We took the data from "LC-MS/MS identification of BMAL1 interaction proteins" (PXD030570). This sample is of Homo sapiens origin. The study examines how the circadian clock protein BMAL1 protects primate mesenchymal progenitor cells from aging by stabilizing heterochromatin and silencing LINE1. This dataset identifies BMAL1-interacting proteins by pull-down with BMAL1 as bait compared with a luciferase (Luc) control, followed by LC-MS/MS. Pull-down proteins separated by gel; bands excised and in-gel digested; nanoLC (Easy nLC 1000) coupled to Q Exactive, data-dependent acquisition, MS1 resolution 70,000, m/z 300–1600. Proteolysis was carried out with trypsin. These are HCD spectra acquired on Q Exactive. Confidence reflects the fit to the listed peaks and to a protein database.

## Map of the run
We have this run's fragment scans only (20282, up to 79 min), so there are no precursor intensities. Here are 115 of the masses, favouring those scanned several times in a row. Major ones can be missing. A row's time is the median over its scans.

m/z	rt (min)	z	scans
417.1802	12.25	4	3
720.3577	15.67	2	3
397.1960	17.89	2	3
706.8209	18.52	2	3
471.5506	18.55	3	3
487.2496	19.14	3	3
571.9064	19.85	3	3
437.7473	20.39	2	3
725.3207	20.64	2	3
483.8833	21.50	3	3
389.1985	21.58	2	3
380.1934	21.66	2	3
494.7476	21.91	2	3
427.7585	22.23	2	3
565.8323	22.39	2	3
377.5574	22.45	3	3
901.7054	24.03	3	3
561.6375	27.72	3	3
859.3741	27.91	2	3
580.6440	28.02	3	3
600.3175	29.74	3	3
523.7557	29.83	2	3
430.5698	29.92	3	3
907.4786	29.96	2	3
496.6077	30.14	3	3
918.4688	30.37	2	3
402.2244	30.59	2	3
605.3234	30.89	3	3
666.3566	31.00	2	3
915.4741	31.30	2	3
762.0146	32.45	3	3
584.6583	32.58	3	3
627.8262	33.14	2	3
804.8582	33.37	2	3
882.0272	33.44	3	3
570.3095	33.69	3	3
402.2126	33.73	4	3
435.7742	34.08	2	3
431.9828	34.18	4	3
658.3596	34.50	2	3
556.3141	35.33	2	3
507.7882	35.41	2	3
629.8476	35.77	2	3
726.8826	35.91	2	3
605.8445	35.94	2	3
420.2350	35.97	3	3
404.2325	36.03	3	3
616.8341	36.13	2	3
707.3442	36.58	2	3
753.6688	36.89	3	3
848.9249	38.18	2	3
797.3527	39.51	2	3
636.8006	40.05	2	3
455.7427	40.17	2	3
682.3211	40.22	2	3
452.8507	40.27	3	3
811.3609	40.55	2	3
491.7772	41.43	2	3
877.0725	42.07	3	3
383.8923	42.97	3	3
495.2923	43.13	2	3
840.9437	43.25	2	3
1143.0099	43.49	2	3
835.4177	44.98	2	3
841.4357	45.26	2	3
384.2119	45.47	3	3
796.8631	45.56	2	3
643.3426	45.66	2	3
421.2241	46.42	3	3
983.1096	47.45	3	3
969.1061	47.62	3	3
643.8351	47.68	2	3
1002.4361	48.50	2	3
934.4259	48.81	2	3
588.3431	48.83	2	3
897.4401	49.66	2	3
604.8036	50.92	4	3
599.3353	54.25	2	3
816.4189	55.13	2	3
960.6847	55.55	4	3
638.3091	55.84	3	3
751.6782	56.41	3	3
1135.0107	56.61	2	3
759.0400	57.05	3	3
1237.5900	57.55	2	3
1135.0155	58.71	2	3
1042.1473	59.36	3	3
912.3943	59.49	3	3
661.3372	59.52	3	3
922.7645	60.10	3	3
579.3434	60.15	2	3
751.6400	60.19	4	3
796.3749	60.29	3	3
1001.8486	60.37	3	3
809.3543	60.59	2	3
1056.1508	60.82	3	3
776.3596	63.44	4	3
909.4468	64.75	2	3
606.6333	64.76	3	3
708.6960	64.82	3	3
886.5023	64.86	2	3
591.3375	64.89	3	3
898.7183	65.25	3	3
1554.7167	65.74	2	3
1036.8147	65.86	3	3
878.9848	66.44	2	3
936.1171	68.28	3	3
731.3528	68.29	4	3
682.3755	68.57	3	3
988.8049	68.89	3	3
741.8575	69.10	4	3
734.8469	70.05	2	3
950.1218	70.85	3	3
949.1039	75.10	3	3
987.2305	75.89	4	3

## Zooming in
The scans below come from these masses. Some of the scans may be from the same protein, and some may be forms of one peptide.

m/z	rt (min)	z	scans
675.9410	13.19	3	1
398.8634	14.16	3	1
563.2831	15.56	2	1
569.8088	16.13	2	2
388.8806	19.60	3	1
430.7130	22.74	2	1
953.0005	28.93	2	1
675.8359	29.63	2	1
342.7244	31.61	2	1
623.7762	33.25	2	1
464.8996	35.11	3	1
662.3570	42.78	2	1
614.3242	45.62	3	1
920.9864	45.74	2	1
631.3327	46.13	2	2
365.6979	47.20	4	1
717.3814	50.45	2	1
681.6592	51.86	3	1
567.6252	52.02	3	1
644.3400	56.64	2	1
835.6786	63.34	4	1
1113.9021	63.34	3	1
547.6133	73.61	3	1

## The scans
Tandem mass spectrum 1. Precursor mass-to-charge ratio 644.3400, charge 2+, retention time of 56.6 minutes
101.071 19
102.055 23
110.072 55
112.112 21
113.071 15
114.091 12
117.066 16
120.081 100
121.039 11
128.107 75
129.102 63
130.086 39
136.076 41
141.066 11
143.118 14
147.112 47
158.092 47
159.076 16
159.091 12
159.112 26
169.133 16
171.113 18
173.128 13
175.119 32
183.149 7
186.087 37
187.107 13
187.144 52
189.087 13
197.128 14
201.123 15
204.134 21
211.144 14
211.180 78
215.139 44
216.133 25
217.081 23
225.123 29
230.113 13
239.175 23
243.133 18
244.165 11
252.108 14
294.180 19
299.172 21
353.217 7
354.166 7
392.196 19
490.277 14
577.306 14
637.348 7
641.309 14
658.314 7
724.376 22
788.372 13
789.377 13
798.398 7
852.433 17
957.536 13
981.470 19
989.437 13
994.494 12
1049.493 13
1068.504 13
Best hit: (+26)-LVNHFVEEFK [likely, 75%]
Assignments: imm F = 120.081 | a2 = 211.180 | y1-H2O = 129.102 | imm H = 110.072 | y1 = 147.112 | y1-NH3 = 130.086 | imm E = 102.055 | b2 = 239.175 | a1 = 112.112 | y2 = 294.180 | b4 = 490.277 | y8 = 1049.493 | b8 = 994.494 | b3 = 353.217 | y6 = 798.398 | b5 = 637.348

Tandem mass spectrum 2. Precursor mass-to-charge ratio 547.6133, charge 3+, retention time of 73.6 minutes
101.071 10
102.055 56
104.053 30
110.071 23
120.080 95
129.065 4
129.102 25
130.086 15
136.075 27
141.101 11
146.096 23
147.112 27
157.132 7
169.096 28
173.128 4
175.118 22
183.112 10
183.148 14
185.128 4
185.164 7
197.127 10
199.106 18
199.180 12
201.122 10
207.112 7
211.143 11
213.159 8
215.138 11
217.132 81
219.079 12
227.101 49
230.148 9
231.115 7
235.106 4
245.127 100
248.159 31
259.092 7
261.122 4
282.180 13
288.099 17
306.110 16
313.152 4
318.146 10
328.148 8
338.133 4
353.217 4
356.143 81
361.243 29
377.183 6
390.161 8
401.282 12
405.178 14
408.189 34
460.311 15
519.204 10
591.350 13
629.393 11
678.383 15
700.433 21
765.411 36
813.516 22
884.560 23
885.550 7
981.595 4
Best hit: (+26)-AFYPEEISSMVLTK [probable, 85%]
Assignments: b2 = 245.127 | imm F = 120.080 | a2 = 217.132 | PEE internal = 356.143 | imm E = 102.055 | PE internal = 227.101 | y7 = 765.411 | b3 = 408.189 | y2 = 248.159 | imm M = 104.053 | y3 = 361.243 | imm Y = 136.075 | y1 = 147.112 | y1-H2O = 129.102 | PE-CO internal = 199.106 | SSM-H2O internal = 288.099 | SSM internal = 306.110 | y4 = 460.311 | y1-NH3 = 130.086 | y6 = 678.383 | SSMV internal = 405.178 | y5 = 591.350 | SM internal = 219.079 | LT internal = 215.138 | SMV internal = 318.146 | YPEE internal = 519.204 | IS internal = 201.122 | IS-H2O internal = 183.112 | LT-H2O internal = 197.127 | y2-H2O = 230.148 | VL internal = 213.159 | YPE internal = 390.161 | MV internal = 231.115 | VL-CO internal = 185.164 | EE internal = 259.092 | PEE-H2O internal = 338.133 | IS-CO internal = 173.128 | YP internal = 261.122

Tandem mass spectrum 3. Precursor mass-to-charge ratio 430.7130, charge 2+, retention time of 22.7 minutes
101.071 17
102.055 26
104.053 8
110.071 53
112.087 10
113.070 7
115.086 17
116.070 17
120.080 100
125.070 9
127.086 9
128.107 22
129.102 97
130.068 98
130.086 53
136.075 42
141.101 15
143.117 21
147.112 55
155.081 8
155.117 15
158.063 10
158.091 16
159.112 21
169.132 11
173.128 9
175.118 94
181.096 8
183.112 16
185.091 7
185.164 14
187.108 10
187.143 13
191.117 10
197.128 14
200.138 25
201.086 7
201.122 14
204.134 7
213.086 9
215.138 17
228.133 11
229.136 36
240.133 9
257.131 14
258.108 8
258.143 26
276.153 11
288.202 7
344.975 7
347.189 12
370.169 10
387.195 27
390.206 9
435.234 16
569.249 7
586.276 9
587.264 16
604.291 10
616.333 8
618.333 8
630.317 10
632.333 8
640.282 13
Best hit: (+26)-MVQEAEK [probable, 85%]
Assignments: a1 = 130.068 | y1-H2O = 129.102 | y1 = 147.112 | y1-NH3 = 130.086 | a2 = 229.136 | imm E = 102.055 | y2-H2O = 258.143 | imm Q = 101.071 | y5-NH3 = 587.264 | b2 = 257.131 | y3 = 347.189 | y2 = 276.153 | y5 = 604.291 | b1 = 158.063 | y5-H2O = 586.276 | imm M = 104.053

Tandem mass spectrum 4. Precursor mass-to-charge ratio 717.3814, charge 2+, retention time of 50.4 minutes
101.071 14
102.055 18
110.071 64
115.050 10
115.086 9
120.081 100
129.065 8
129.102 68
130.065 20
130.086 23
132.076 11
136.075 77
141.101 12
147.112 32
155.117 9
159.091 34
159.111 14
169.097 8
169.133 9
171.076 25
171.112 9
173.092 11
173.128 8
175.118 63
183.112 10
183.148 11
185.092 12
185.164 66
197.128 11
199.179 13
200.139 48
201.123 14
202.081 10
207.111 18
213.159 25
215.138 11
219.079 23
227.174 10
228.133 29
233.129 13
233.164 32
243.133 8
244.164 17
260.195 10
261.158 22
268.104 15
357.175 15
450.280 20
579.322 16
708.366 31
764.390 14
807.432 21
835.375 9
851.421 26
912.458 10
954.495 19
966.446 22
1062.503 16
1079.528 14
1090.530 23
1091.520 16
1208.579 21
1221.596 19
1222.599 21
Best hit: LVNH(ox)FVEEFKR [likely, 75%]
Assignments: imm F = 120.081 | a2 = 185.164 | imm H = 110.071 | y1 = 175.118 | y5 = 708.366 | b2 = 213.159 | y8-NH3 = 1090.530 | y6 = 807.432 | y9 isotope = 1222.599 | y3 = 450.280 | y7 = 954.495 | y9 = 1221.596 | imm E = 102.055 | y4 = 579.322

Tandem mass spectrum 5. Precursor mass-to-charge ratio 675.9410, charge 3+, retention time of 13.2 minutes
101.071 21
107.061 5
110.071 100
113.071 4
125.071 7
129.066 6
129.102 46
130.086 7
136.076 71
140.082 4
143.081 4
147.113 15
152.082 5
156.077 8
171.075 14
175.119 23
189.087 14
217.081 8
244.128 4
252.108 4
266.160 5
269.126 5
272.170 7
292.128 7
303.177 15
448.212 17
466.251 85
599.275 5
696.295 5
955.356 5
Best hit: unknown

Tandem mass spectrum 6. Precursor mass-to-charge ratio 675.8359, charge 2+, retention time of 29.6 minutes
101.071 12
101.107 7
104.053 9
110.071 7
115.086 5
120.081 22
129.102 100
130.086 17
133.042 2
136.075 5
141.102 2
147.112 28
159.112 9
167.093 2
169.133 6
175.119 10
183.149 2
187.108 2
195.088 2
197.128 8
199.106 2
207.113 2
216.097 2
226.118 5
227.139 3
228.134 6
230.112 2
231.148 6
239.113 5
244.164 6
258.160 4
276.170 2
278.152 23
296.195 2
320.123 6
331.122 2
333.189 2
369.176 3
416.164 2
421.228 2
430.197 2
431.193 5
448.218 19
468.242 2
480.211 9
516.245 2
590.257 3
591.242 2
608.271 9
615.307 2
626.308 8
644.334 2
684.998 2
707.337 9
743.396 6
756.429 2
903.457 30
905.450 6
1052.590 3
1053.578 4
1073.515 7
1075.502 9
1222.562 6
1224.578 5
Best hit: KFGDPVVQSDMK [probable, 90%]
Assignments: y1-H2O = 129.102 | y8 = 903.457 | y1 = 147.112 | y2 = 278.152 | imm F = 120.081 | b4 = 448.218 | y1-NH3 = 130.086 | imm Q = 101.071 | y6 = 707.337 | y4 = 480.211 | y5 = 608.271 | y10 = 1075.502 | imm M = 104.053 | PVVQSD internal = 626.308 | PV internal = 197.128 | b10 = 1073.515 | a1 = 101.107 | FGD internal = 320.123 | VQ internal = 228.134 | y11 = 1222.562 | PV-CO internal = 169.133 | b4-NH3 = 431.193 | b2-H2O = 258.160 | GDPV internal = 369.176 | y5-H2O = 590.257 | b6 = 644.334 | PVV internal = 296.195 | b3 = 333.189 | QSD internal = 331.122 | b2 = 276.170 | QS internal = 216.097 | y5-NH3 = 591.242

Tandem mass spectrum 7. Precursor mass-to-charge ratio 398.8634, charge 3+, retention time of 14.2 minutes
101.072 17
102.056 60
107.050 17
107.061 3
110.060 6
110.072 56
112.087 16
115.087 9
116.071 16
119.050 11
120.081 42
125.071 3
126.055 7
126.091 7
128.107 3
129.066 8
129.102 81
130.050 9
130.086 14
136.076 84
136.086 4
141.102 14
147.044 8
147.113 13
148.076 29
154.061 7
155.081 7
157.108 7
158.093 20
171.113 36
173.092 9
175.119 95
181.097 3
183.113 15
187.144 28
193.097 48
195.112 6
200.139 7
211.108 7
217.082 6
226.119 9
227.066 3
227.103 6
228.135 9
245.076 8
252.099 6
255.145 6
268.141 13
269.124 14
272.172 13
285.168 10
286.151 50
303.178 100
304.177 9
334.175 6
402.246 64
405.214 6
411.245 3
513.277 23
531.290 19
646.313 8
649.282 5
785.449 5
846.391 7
Best hit: (cam)-YKAEDEVQR [possible, 60%]; or YK(cam)AEDEVQR [unlikely, 10%]
Localization is not certain.
Assignments for the leading candidate: y2 = 303.178 | y1 = 175.119 | imm Y = 136.076 | y3 = 402.246 | imm E = 102.056 | y2-NH3 = 286.151 | a1 = 193.097 | y4-H2O = 513.277 | y1-NH3 = 158.093 | y4 = 531.290 | imm Q = 101.072 | imm R-NH3 = 112.087 | y2-H2O = 285.168 | VQ internal = 228.135 | ED internal = 245.076 | y5 = 646.313 | y1-H2O = 157.108 | KA internal = 200.139 | y7 = 846.391 | ED-CO internal = 217.082 | ED-H2O internal = 227.066

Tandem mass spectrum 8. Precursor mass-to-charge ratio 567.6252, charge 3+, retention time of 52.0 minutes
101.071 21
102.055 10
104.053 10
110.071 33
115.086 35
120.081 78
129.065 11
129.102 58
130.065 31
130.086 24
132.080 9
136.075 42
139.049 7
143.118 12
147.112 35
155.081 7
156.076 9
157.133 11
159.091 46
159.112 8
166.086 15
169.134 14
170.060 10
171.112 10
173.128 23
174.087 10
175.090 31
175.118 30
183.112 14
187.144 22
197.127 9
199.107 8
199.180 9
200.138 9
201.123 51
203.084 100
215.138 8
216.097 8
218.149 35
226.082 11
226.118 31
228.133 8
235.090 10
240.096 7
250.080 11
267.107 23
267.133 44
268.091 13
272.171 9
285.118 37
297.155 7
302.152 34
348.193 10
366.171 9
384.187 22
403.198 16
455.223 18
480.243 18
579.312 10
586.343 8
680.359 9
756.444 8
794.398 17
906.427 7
Best hit: (ac)-NQVALNPQNTVFDAK [likely, 80%]
Assignments: imm F = 120.081 | y1-H2O = 129.102 | y2-NH3 = 201.123 | b2 = 285.118 | y2 = 218.149 | y1 = 147.112 | y1-NH3 = 130.086 | b2-H2O = 267.107 | b3 = 384.187 | imm Q = 101.071 | b4 = 455.223 | y4 = 480.243 | y7 = 794.398 | b2-NH3 = 268.091 | a1 = 129.065 | TVF internal = 348.193 | y5 = 579.312 | y2-H2O = 200.138 | y6 = 680.359

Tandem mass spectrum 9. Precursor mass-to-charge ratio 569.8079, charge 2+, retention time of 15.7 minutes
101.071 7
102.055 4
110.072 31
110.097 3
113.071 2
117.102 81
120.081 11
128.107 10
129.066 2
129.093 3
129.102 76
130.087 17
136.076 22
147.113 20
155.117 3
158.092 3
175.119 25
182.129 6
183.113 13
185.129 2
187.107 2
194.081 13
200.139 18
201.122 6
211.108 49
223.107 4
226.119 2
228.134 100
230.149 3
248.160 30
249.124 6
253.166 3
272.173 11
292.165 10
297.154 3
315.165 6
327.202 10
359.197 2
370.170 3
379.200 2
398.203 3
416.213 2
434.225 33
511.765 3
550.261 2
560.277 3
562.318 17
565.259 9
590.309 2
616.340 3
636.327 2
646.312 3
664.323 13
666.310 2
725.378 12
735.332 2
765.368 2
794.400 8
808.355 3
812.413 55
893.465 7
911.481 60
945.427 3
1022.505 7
Best hit: VQVSYKGETK [confident, 99%]
Assignments: b2 = 228.134 | y1-H2O = 129.102 | y8 = 911.481 | y7 = 812.413 | b2-NH3 = 211.108 | y4 = 434.225 | y2 = 248.160 | imm Y = 136.076 | y1 = 147.113 | a2 = 200.139 | y1-NH3 = 130.087 | y5 = 562.318 | y6 = 725.378 | YK internal = 292.165 | b3 = 327.202 | y7-H2O = 794.400 | y8-H2O = 893.465 | imm Q = 101.071 | y9-NH3 = 1022.505 | QVS internal = 315.165 | imm E = 102.055 | y9-NH3^2 = 511.765 | QVS-H2O internal = 297.154 | y2-H2O = 230.149 | y4-H2O = 416.213 | VS internal = 187.107

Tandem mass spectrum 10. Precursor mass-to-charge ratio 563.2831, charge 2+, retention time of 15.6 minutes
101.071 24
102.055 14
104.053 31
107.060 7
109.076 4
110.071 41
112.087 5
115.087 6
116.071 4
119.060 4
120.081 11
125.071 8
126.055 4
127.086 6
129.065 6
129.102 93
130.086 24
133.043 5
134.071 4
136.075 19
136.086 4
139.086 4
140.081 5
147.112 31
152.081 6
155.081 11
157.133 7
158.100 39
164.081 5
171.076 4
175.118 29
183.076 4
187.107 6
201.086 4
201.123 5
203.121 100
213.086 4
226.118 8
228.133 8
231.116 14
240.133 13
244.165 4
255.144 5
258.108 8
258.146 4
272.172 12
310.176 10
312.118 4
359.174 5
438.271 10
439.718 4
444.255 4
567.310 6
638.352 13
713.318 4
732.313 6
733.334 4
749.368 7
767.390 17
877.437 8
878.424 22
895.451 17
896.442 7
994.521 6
Best hit: MVQEAEKYK [confident, 99%]
Assignments: a2 = 203.121 | y1-H2O = 129.102 | y1 = 147.112 | imm M = 104.053 | imm Q = 101.071 | y1-NH3 = 130.086 | y7-NH3 = 878.424 | imm Y = 136.075 | y6 = 767.390 | y7 = 895.451 | b2 = 231.116 | imm E = 102.055 | EK-H2O internal = 240.133 | y5 = 638.352 | y2 = 310.176 | y3 = 438.271 | QE internal = 258.108 | y7-H2O = 877.437 | VQ internal = 228.133 | y8 = 994.521 | y4 = 567.310 | b3 = 359.174 | y7-NH3^2 = 439.718 | EA internal = 201.086 | EK internal = 258.146 | EA-H2O internal = 183.076

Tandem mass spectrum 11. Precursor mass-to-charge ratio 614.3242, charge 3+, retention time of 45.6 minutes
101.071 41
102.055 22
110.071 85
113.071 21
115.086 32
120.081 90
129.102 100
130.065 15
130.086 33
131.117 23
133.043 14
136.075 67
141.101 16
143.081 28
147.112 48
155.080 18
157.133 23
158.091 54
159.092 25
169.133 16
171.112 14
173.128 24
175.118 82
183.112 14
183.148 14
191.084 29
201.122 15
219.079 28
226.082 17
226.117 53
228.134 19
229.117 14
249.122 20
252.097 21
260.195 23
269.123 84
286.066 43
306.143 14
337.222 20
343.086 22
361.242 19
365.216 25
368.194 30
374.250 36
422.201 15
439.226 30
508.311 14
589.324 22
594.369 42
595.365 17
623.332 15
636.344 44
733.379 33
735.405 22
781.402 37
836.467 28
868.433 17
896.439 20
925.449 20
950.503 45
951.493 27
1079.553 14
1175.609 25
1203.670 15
Best hit: (+26)-NQVALNPQNTVFDAKR [likely, 80%]
Assignments: imm F = 120.081 | b2 = 269.123 | y1 = 175.118 | y1-NH3 = 158.091 | y8 = 950.503 | y5 = 636.344 | imm Q = 101.071 | y3 = 374.250 | b3 = 368.194 | b4 = 439.226 | y7 = 836.467 | y10 = 1175.609 | y6 = 735.405 | a1 = 113.071 | b2-NH3 = 252.097 | b4-NH3 = 422.201

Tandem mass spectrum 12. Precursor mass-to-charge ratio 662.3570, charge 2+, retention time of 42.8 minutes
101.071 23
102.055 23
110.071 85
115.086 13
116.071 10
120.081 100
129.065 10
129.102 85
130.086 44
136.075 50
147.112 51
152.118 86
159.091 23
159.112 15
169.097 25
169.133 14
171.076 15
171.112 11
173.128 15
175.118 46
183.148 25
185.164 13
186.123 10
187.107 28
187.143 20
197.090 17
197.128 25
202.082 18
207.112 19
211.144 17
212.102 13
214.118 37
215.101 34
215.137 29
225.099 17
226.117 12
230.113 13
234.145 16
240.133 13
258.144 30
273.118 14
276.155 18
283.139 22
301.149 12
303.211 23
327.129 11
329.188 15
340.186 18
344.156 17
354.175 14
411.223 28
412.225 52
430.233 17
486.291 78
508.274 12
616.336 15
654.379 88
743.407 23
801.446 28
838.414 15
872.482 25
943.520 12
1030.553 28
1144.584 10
Best hit: unassigned

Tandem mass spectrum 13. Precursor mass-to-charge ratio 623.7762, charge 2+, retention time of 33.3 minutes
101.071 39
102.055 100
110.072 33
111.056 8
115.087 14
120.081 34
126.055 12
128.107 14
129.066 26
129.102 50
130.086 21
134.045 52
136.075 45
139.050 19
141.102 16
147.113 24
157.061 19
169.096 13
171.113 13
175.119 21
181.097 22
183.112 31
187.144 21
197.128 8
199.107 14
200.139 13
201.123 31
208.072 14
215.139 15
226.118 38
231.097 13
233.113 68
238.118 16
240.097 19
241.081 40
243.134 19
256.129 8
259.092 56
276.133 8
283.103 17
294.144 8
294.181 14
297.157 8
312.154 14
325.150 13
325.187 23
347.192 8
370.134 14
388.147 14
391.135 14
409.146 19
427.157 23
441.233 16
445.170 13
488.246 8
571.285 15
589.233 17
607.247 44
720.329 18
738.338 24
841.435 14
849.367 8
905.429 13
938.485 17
Best hit: (ac)-GGSGSGPTIEEVD [possible, 40%]
Assignments: imm E = 102.055 | y2 = 233.113 | y1 = 134.045 | a2 = 129.066 | b9-H2O = 738.338 | b6-H2O = 427.157 | b2 = 157.061 | b2-H2O = 139.050 | b4-H2O = 283.103 | GPT-H2O internal = 238.118 | PTIE internal = 441.233 | b5 = 388.147 | b5-H2O = 370.134 | b6 = 445.170 | GPT internal = 256.129

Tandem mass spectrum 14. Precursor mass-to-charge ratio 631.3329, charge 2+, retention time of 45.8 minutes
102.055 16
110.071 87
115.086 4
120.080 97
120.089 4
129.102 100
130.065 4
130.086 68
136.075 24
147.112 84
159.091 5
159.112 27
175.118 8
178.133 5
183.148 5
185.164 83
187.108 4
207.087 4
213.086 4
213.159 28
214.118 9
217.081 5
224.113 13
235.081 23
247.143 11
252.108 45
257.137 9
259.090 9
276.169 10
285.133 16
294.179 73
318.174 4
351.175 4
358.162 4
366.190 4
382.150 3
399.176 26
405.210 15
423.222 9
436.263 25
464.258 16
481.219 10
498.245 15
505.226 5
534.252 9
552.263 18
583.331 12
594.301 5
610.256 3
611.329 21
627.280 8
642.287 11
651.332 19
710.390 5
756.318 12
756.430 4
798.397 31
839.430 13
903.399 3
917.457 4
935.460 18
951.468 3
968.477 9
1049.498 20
Best hit: LVNHFVEEFK [confident, 99%]
Assignments: y1-H2O = 129.102 | imm F = 120.080 | imm H = 110.071 | y1 = 147.112 | a2 = 185.164 | y2 = 294.179 | y1-NH3 = 130.086 | NH internal = 252.108 | y6 = 798.397 | b2 = 213.159 | NHF internal = 399.176 | a4 = 436.263 | b5 = 611.329 | y8 = 1049.498 | y5 = 651.332 | y4 = 552.263 | y7 = 935.460 | HF internal = 285.133 | imm E = 102.055 | b4 = 464.258 | VNHF internal = 498.245 | y3-H2O = 405.210 | NH-CO internal = 224.113 | b7 = 839.430 | a5 = 583.331 | FV internal = 247.143 | y2-H2O = 276.169 | EE internal = 259.090 | y3 = 423.222 | HF-CO internal = 257.137 | b8 = 968.477 | VN internal = 214.118 | y4-H2O = 534.252 | b5-NH3 = 594.301 | FVEE internal = 505.226 | b6 = 710.390 | VNH internal = 351.175 | VEE internal = 358.162

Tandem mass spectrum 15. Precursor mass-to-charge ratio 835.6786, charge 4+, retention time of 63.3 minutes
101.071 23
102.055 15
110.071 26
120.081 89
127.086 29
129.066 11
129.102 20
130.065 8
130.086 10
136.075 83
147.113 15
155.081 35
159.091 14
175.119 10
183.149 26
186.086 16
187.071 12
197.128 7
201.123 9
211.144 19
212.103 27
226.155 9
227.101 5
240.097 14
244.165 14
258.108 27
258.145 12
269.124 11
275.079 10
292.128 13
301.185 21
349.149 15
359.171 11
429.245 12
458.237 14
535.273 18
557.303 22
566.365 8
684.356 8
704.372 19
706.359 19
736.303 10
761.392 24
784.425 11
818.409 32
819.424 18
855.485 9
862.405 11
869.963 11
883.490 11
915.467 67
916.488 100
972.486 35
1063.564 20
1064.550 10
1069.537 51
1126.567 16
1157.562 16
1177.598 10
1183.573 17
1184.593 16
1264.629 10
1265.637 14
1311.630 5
Best hit: RKELEQVC(cam)NPIISGLYQGAGGPGPGGFGAQGPK [confident, 99%]
Assignments: imm F = 120.081 | imm Y = 136.075 | y10 = 915.467 | y12 = 1069.537 | y11 = 972.486 | GP internal = 155.081 | y9 = 818.409 | GP-CO internal = 127.086 | EQ internal = 258.108 | NP internal = 212.103 | PI-CO internal = 183.149 | y8 = 761.392 | imm Q = 101.071 | y6 = 557.303 | y3 = 301.185 | y1-H2O = 129.102 | y7 = 704.372 | PI internal = 211.144 | y12^2 = 535.273 | y14 = 1183.573 | y13 = 1126.567 | b9 = 1157.562 | b22^2 = 1184.593 | QG internal = 186.086 | YQG internal = 349.149 | imm E = 102.055 | y1 = 147.113 | y2 = 244.165 | y10^2 = 458.237 | EQ-H2O internal = 240.097 | YQ internal = 292.128 | KE internal = 258.145 | y4 = 429.245 | GGPG internal = 269.124 | b7 = 883.490 | PGGF internal = 359.171 | b6 = 784.425 | GA internal = 129.066 | y1-NH3 = 130.086 | C(cam)N internal = 275.079 | y2-H2O = 226.155 | IS internal = 201.123 | b11^2 = 684.356 | y16 = 1311.630

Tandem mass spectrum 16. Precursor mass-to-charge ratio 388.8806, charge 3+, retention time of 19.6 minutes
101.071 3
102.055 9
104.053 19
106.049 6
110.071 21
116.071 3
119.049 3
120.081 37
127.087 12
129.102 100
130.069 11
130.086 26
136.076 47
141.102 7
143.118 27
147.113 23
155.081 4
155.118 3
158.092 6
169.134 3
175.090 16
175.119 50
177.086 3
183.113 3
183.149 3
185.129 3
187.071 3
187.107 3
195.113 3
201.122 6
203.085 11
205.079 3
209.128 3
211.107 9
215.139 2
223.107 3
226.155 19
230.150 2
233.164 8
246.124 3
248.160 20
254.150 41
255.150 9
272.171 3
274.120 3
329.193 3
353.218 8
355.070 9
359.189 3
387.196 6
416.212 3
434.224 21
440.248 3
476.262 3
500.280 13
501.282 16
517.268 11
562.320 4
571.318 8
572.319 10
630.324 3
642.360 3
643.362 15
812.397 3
Compared with scan 9, the neutral mass is about 26.02 Da heavier. The peaks in common include that scan's y1, y2, y4 and y5. Shifted by that mass: scan 9's b2 to 254.150, b3 to 353.218.
Best hit: (+26)-VQVSYKGETK [probable, 90%]
Assignments: y1-H2O = 129.102 | imm Y = 136.076 | b2 = 254.150 | y1-NH3 = 130.086 | y1 = 147.113 | y4 = 434.224 | y2 = 248.160 | a2 = 226.155 | imm E = 102.055 | b3 = 353.218 | y5 = 562.320 | y4-H2O = 416.212 | y3-H2O = 359.189 | b4 = 440.248 | y2-NH3^2 = 116.071 | imm Q = 101.071 | y2-H2O = 230.150

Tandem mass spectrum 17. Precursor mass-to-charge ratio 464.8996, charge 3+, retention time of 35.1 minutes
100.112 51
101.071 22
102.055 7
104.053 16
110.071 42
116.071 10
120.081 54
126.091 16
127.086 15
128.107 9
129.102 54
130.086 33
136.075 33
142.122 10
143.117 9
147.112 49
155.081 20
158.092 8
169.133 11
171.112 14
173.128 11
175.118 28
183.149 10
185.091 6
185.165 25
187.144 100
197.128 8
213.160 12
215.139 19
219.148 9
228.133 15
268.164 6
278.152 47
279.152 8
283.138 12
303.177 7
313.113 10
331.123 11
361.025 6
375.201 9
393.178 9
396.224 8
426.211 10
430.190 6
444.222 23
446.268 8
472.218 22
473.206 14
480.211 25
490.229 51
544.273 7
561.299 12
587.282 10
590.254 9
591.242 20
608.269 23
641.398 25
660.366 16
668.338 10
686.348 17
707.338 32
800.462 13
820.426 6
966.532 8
Compared with scan 6, this peptide measures about 42.02 Da heavier. The peaks in common include scan 6's y1, y2, y4, y5 and y6. Shifted by that mass: that scan's b3 to 375.201, b4 to 490.229, b6 to 686.348.
Best hit: (ac)-KFGDPVVQSDMK [probable, 90%]
Assignments: imm F = 120.081 | y1-H2O = 129.102 | b4 = 490.229 | y1 = 147.112 | y2 = 278.152 | y1-NH3 = 130.086 | y6 = 707.338 | y4 = 480.211 | y5 = 608.269 | b4-H2O = 472.218 | imm Q = 101.071 | y5-NH3 = 591.242 | b6 = 686.348 | imm M = 104.053 | b1 = 171.112 | b4-NH3 = 473.206 | QSD internal = 331.123 | b5 = 587.282 | b6-H2O = 668.338 | QSD-H2O internal = 313.113 | y3 = 393.178 | y5-H2O = 590.254 | a1 = 143.117 | b3 = 375.201 | VQSD internal = 430.190

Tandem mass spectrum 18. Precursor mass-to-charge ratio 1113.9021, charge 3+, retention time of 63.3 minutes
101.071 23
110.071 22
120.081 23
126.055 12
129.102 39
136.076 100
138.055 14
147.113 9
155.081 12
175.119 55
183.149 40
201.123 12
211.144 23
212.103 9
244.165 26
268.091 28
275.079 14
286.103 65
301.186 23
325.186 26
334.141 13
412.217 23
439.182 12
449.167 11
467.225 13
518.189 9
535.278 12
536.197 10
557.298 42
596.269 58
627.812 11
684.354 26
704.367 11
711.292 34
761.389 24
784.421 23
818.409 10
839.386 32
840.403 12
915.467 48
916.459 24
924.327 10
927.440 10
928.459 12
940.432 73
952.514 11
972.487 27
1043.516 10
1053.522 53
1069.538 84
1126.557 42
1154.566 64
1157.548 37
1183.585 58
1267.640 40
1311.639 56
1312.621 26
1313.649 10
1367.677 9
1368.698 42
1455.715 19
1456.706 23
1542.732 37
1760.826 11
The same neutral mass as scan 15, at another charge and at about the same time. The peaks in common include that scan's y9, y10, y11, y12, y12^2, y13, y14 and y16.
Best hit: RKELEQVC(cam)NPIISGLYQGAGGPGPGGFGAQGPK [confident, 99%]
Assignments: imm Y = 136.076 | y12 = 1069.538 | y14 = 1183.585 | y16 = 1311.639 | y10 = 915.467 | y6 = 557.298 | y13 = 1126.557 | y1-H2O = 129.102 | b9 = 1157.548 | y11 = 972.487 | b11^2 = 684.354 | y2 = 244.165 | NPI internal = 325.186 | y8 = 761.389 | imm F = 120.081 | imm Q = 101.071 | b6 = 784.421 | y4-NH3 = 412.217 | y3 = 301.186 | y12^2 = 535.278 | y7 = 704.367 | b10^2 = 627.812 | b8 = 1043.516 | y9 = 818.409 | y1 = 147.113 | GGP internal = 212.103

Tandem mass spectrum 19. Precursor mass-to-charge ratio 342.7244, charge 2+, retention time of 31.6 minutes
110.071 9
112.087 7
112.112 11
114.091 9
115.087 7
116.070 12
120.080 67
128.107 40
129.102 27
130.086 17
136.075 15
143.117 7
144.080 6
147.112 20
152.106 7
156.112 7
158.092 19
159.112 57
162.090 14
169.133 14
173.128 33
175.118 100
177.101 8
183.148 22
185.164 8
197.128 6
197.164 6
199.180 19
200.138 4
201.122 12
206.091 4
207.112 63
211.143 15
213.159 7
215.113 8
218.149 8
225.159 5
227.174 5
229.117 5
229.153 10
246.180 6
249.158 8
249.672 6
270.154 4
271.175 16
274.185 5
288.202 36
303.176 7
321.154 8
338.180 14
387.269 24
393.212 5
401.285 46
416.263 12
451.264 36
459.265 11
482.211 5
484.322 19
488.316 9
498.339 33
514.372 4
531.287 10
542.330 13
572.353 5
Best hit: AKAAPVK [possible, 45%]; or KAAVPAK [unlikely, 10%]
More than one peptide fits the precursor and some of the fragments.
Assignments for the leading candidate: y1-H2O = 129.102 | y1 = 147.112 | y1-NH3 = 130.086 | b3 = 271.175 | y2-NH3 = 229.153 | y2 = 246.180 | b2 = 200.138

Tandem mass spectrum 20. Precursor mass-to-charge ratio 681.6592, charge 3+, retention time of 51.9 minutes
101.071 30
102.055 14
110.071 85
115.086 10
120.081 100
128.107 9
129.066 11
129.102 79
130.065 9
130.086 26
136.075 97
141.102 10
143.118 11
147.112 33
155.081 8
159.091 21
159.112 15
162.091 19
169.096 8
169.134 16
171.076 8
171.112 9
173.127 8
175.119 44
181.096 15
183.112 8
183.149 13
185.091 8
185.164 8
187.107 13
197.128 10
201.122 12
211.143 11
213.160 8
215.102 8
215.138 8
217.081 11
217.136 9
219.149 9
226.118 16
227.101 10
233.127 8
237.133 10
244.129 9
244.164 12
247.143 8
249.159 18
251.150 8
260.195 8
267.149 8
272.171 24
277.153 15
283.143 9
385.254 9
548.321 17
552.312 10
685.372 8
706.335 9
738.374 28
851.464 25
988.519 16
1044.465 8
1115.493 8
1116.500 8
Best hit: KDVFFYQADDEHYIPR [confident, 99%]
Assignments: imm F = 120.081 | imm Y = 136.075 | imm H = 110.071 | y1 = 175.119 | imm Q = 101.071 | y2 = 272.171 | y4 = 548.321 | b2-H2O = 226.118 | imm E = 102.055 | b2-NH3 = 227.101 | b2 = 244.129 | y3 = 385.254 | y9 isotope = 1116.500 | y5 = 685.372 | y9 = 1115.493 | y8 = 1044.465

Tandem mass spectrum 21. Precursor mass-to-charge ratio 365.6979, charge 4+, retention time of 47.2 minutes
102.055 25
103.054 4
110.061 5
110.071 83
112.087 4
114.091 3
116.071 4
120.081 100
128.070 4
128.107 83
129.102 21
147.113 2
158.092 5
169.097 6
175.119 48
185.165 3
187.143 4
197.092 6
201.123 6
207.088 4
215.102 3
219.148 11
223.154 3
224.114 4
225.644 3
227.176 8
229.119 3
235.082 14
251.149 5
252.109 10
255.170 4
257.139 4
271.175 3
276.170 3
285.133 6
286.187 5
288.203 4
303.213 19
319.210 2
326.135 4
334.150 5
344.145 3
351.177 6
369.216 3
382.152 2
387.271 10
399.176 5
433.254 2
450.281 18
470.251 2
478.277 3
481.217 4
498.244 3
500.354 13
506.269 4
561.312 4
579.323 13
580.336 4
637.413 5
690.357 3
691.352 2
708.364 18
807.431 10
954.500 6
Best hit: (ac)-LVNHFVEEFKR [probable, 85%]
Assignments: imm F = 120.081 | imm H = 110.071 | a1 = 128.107 | y1 = 175.119 | imm E = 102.055 | y2 = 303.213 | y3 = 450.281 | y5 = 708.364 | y4 = 579.323 | NH internal = 252.109 | y6 = 807.431 | a2 = 227.176 | y7 = 954.500 | HF internal = 285.133 | VE-CO internal = 201.123 | VNH internal = 351.177 | NHF internal = 399.176 | y1-NH3 = 158.092 | y2-NH3 = 286.187 | NH-CO internal = 224.114 | HF-CO internal = 257.139 | b4 = 506.269 | imm R-NH3 = 112.087 | b2 = 255.170 | y4-H2O = 561.312 | VNHF internal = 498.244 | a4 = 478.277 | y5-H2O = 690.357 | b3 = 369.216 | FK internal = 276.170 | y3^2 = 225.644 | VE internal = 229.119 | y3-NH3 = 433.254

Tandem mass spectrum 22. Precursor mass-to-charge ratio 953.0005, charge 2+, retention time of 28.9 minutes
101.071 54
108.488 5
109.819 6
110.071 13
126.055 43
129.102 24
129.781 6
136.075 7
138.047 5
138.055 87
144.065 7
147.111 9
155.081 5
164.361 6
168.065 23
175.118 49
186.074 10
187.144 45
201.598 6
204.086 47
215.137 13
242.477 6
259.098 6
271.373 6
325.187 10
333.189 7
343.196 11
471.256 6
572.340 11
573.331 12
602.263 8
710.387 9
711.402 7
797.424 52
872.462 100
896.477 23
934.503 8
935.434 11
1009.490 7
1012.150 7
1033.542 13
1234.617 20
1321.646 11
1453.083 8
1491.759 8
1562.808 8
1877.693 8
Best hit: TLQAGLSSNHVSHGEVLR [confident, 99%]
Assignments: b9 = 872.462 | imm Q = 101.071 | y7 = 797.424 | y1 = 175.118 | a2 = 187.144 | y8 = 896.477 | y11 = 1234.617 | b2 = 215.137 | imm H = 110.071 | y9 = 1033.542 | y5 = 573.331 | b3 = 343.196 | y12 = 1321.646 | b3-H2O = 325.187 | y6 = 710.387 | y15 = 1562.808 | y14 = 1491.759 | b10 = 1009.490 | b5 = 471.256

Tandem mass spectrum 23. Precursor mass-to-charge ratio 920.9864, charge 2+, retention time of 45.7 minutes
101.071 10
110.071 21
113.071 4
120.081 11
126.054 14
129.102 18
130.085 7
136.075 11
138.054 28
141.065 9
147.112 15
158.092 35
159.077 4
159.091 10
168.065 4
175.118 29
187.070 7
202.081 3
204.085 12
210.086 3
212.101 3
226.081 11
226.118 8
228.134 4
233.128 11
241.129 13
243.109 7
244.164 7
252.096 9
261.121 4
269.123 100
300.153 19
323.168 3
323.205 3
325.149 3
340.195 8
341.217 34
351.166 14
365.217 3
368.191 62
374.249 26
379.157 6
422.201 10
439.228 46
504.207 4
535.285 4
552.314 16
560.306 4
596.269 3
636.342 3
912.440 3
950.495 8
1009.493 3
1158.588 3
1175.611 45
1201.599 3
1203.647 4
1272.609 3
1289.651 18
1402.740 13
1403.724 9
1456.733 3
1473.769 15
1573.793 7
Best hit: (+26)-NQVALNPQNTVFDAKR [probable, 85%]
Assignments: b2 = 269.123 | b3 = 368.191 | b4 = 439.228 | y10 = 1175.611 | y1-NH3 = 158.092 | y1 = 175.118 | y3 = 374.249 | y11 = 1289.651 | b5 = 552.314 | y13 = 1473.769 | b3-NH3 = 351.166 | y12 = 1402.740 | a2 = 241.129 | imm F = 120.081 | b4-NH3 = 422.201 | imm Q = 101.071 | b1 = 141.065 | b2-NH3 = 252.096 | PQ internal = 226.118 | a3 = 340.195 | y8 = 950.495 | QN internal = 243.109 | DA internal = 187.070 | QV internal = 228.134 | b5-NH3 = 535.285 | a1 = 113.071 | DA-CO internal = 159.077 | NP internal = 212.101 | y10-NH3 = 1158.588 | y5 = 636.342 | y13-NH3 = 1456.733

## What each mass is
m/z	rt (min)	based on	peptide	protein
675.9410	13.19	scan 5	unknown	-
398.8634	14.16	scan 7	(cam)-YKAEDEVQR (uncertain)	HSPA1A (or a close relative), if the peptide is right
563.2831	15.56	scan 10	MVQEAEKYK	HSPA1A (or a close relative)
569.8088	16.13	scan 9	VQVSYKGETK	HSPA1A
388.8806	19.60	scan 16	(+26)-VQVSYKGETK	HSPA1A
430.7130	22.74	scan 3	(+26)-MVQEAEK	HSPA1A (or a close relative)
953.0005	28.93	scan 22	TLQAGLSSNHVSHGEVLR	ELP1
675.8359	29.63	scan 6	KFGDPVVQSDMK	HSPA1A
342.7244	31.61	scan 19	AKAAPVK (only a guess)	-
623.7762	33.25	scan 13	(ac)-GGSGSGPTIEEVD (only a guess)	HSPA1A, if the peptide is right
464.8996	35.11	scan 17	(ac)-KFGDPVVQSDMK	HSPA1A
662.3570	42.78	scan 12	unknown	-
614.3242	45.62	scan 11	(+26)-NQVALNPQNTVFDAKR (uncertain)	HSPA1A, if the peptide is right
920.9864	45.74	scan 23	(+26)-NQVALNPQNTVFDAKR	HSPA1A
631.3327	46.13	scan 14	LVNHFVEEFK	HSPA1A
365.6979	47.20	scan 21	(ac)-LVNHFVEEFKR	HSPA1A
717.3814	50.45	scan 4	LVNH(ox)FVEEFKR (uncertain)	HSPA1A, if the peptide is right
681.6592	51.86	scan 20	KDVFFYQADDEHYIPR	TUBG2 (or a close relative)
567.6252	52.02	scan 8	(ac)-NQVALNPQNTVFDAK (uncertain)	HSPA1A, if the peptide is right
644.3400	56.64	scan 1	(+26)-LVNHFVEEFK (uncertain)	HSPA1A, if the peptide is right
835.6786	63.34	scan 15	RKELEQVC(cam)NPIISGLYQGAGGPGPGGFGAQGPK	HSPA1A
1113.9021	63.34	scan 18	RKELEQVC(cam)NPIISGLYQGAGGPGPGGFGAQGPK	HSPA1A
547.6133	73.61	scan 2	(+26)-AFYPEEISSMVLTK	HSPA1A (or a close relative)

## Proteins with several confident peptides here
- Scans 2, 3, 6, 9, 10, 14, 15, 16, 17, 18, 21 and 23: 9 peptides of Heat shock 70 kDa protein 1A (HSPA1A, P0DMV8). These scans cover residues 57-72, 77-88, 103-126, 237-247, 518-526 and 596-628 of its 641 residues. 3 of the peptides could also come from a close relative. Scans 1, 4, 7, 8, 11 and 13 may belong here too.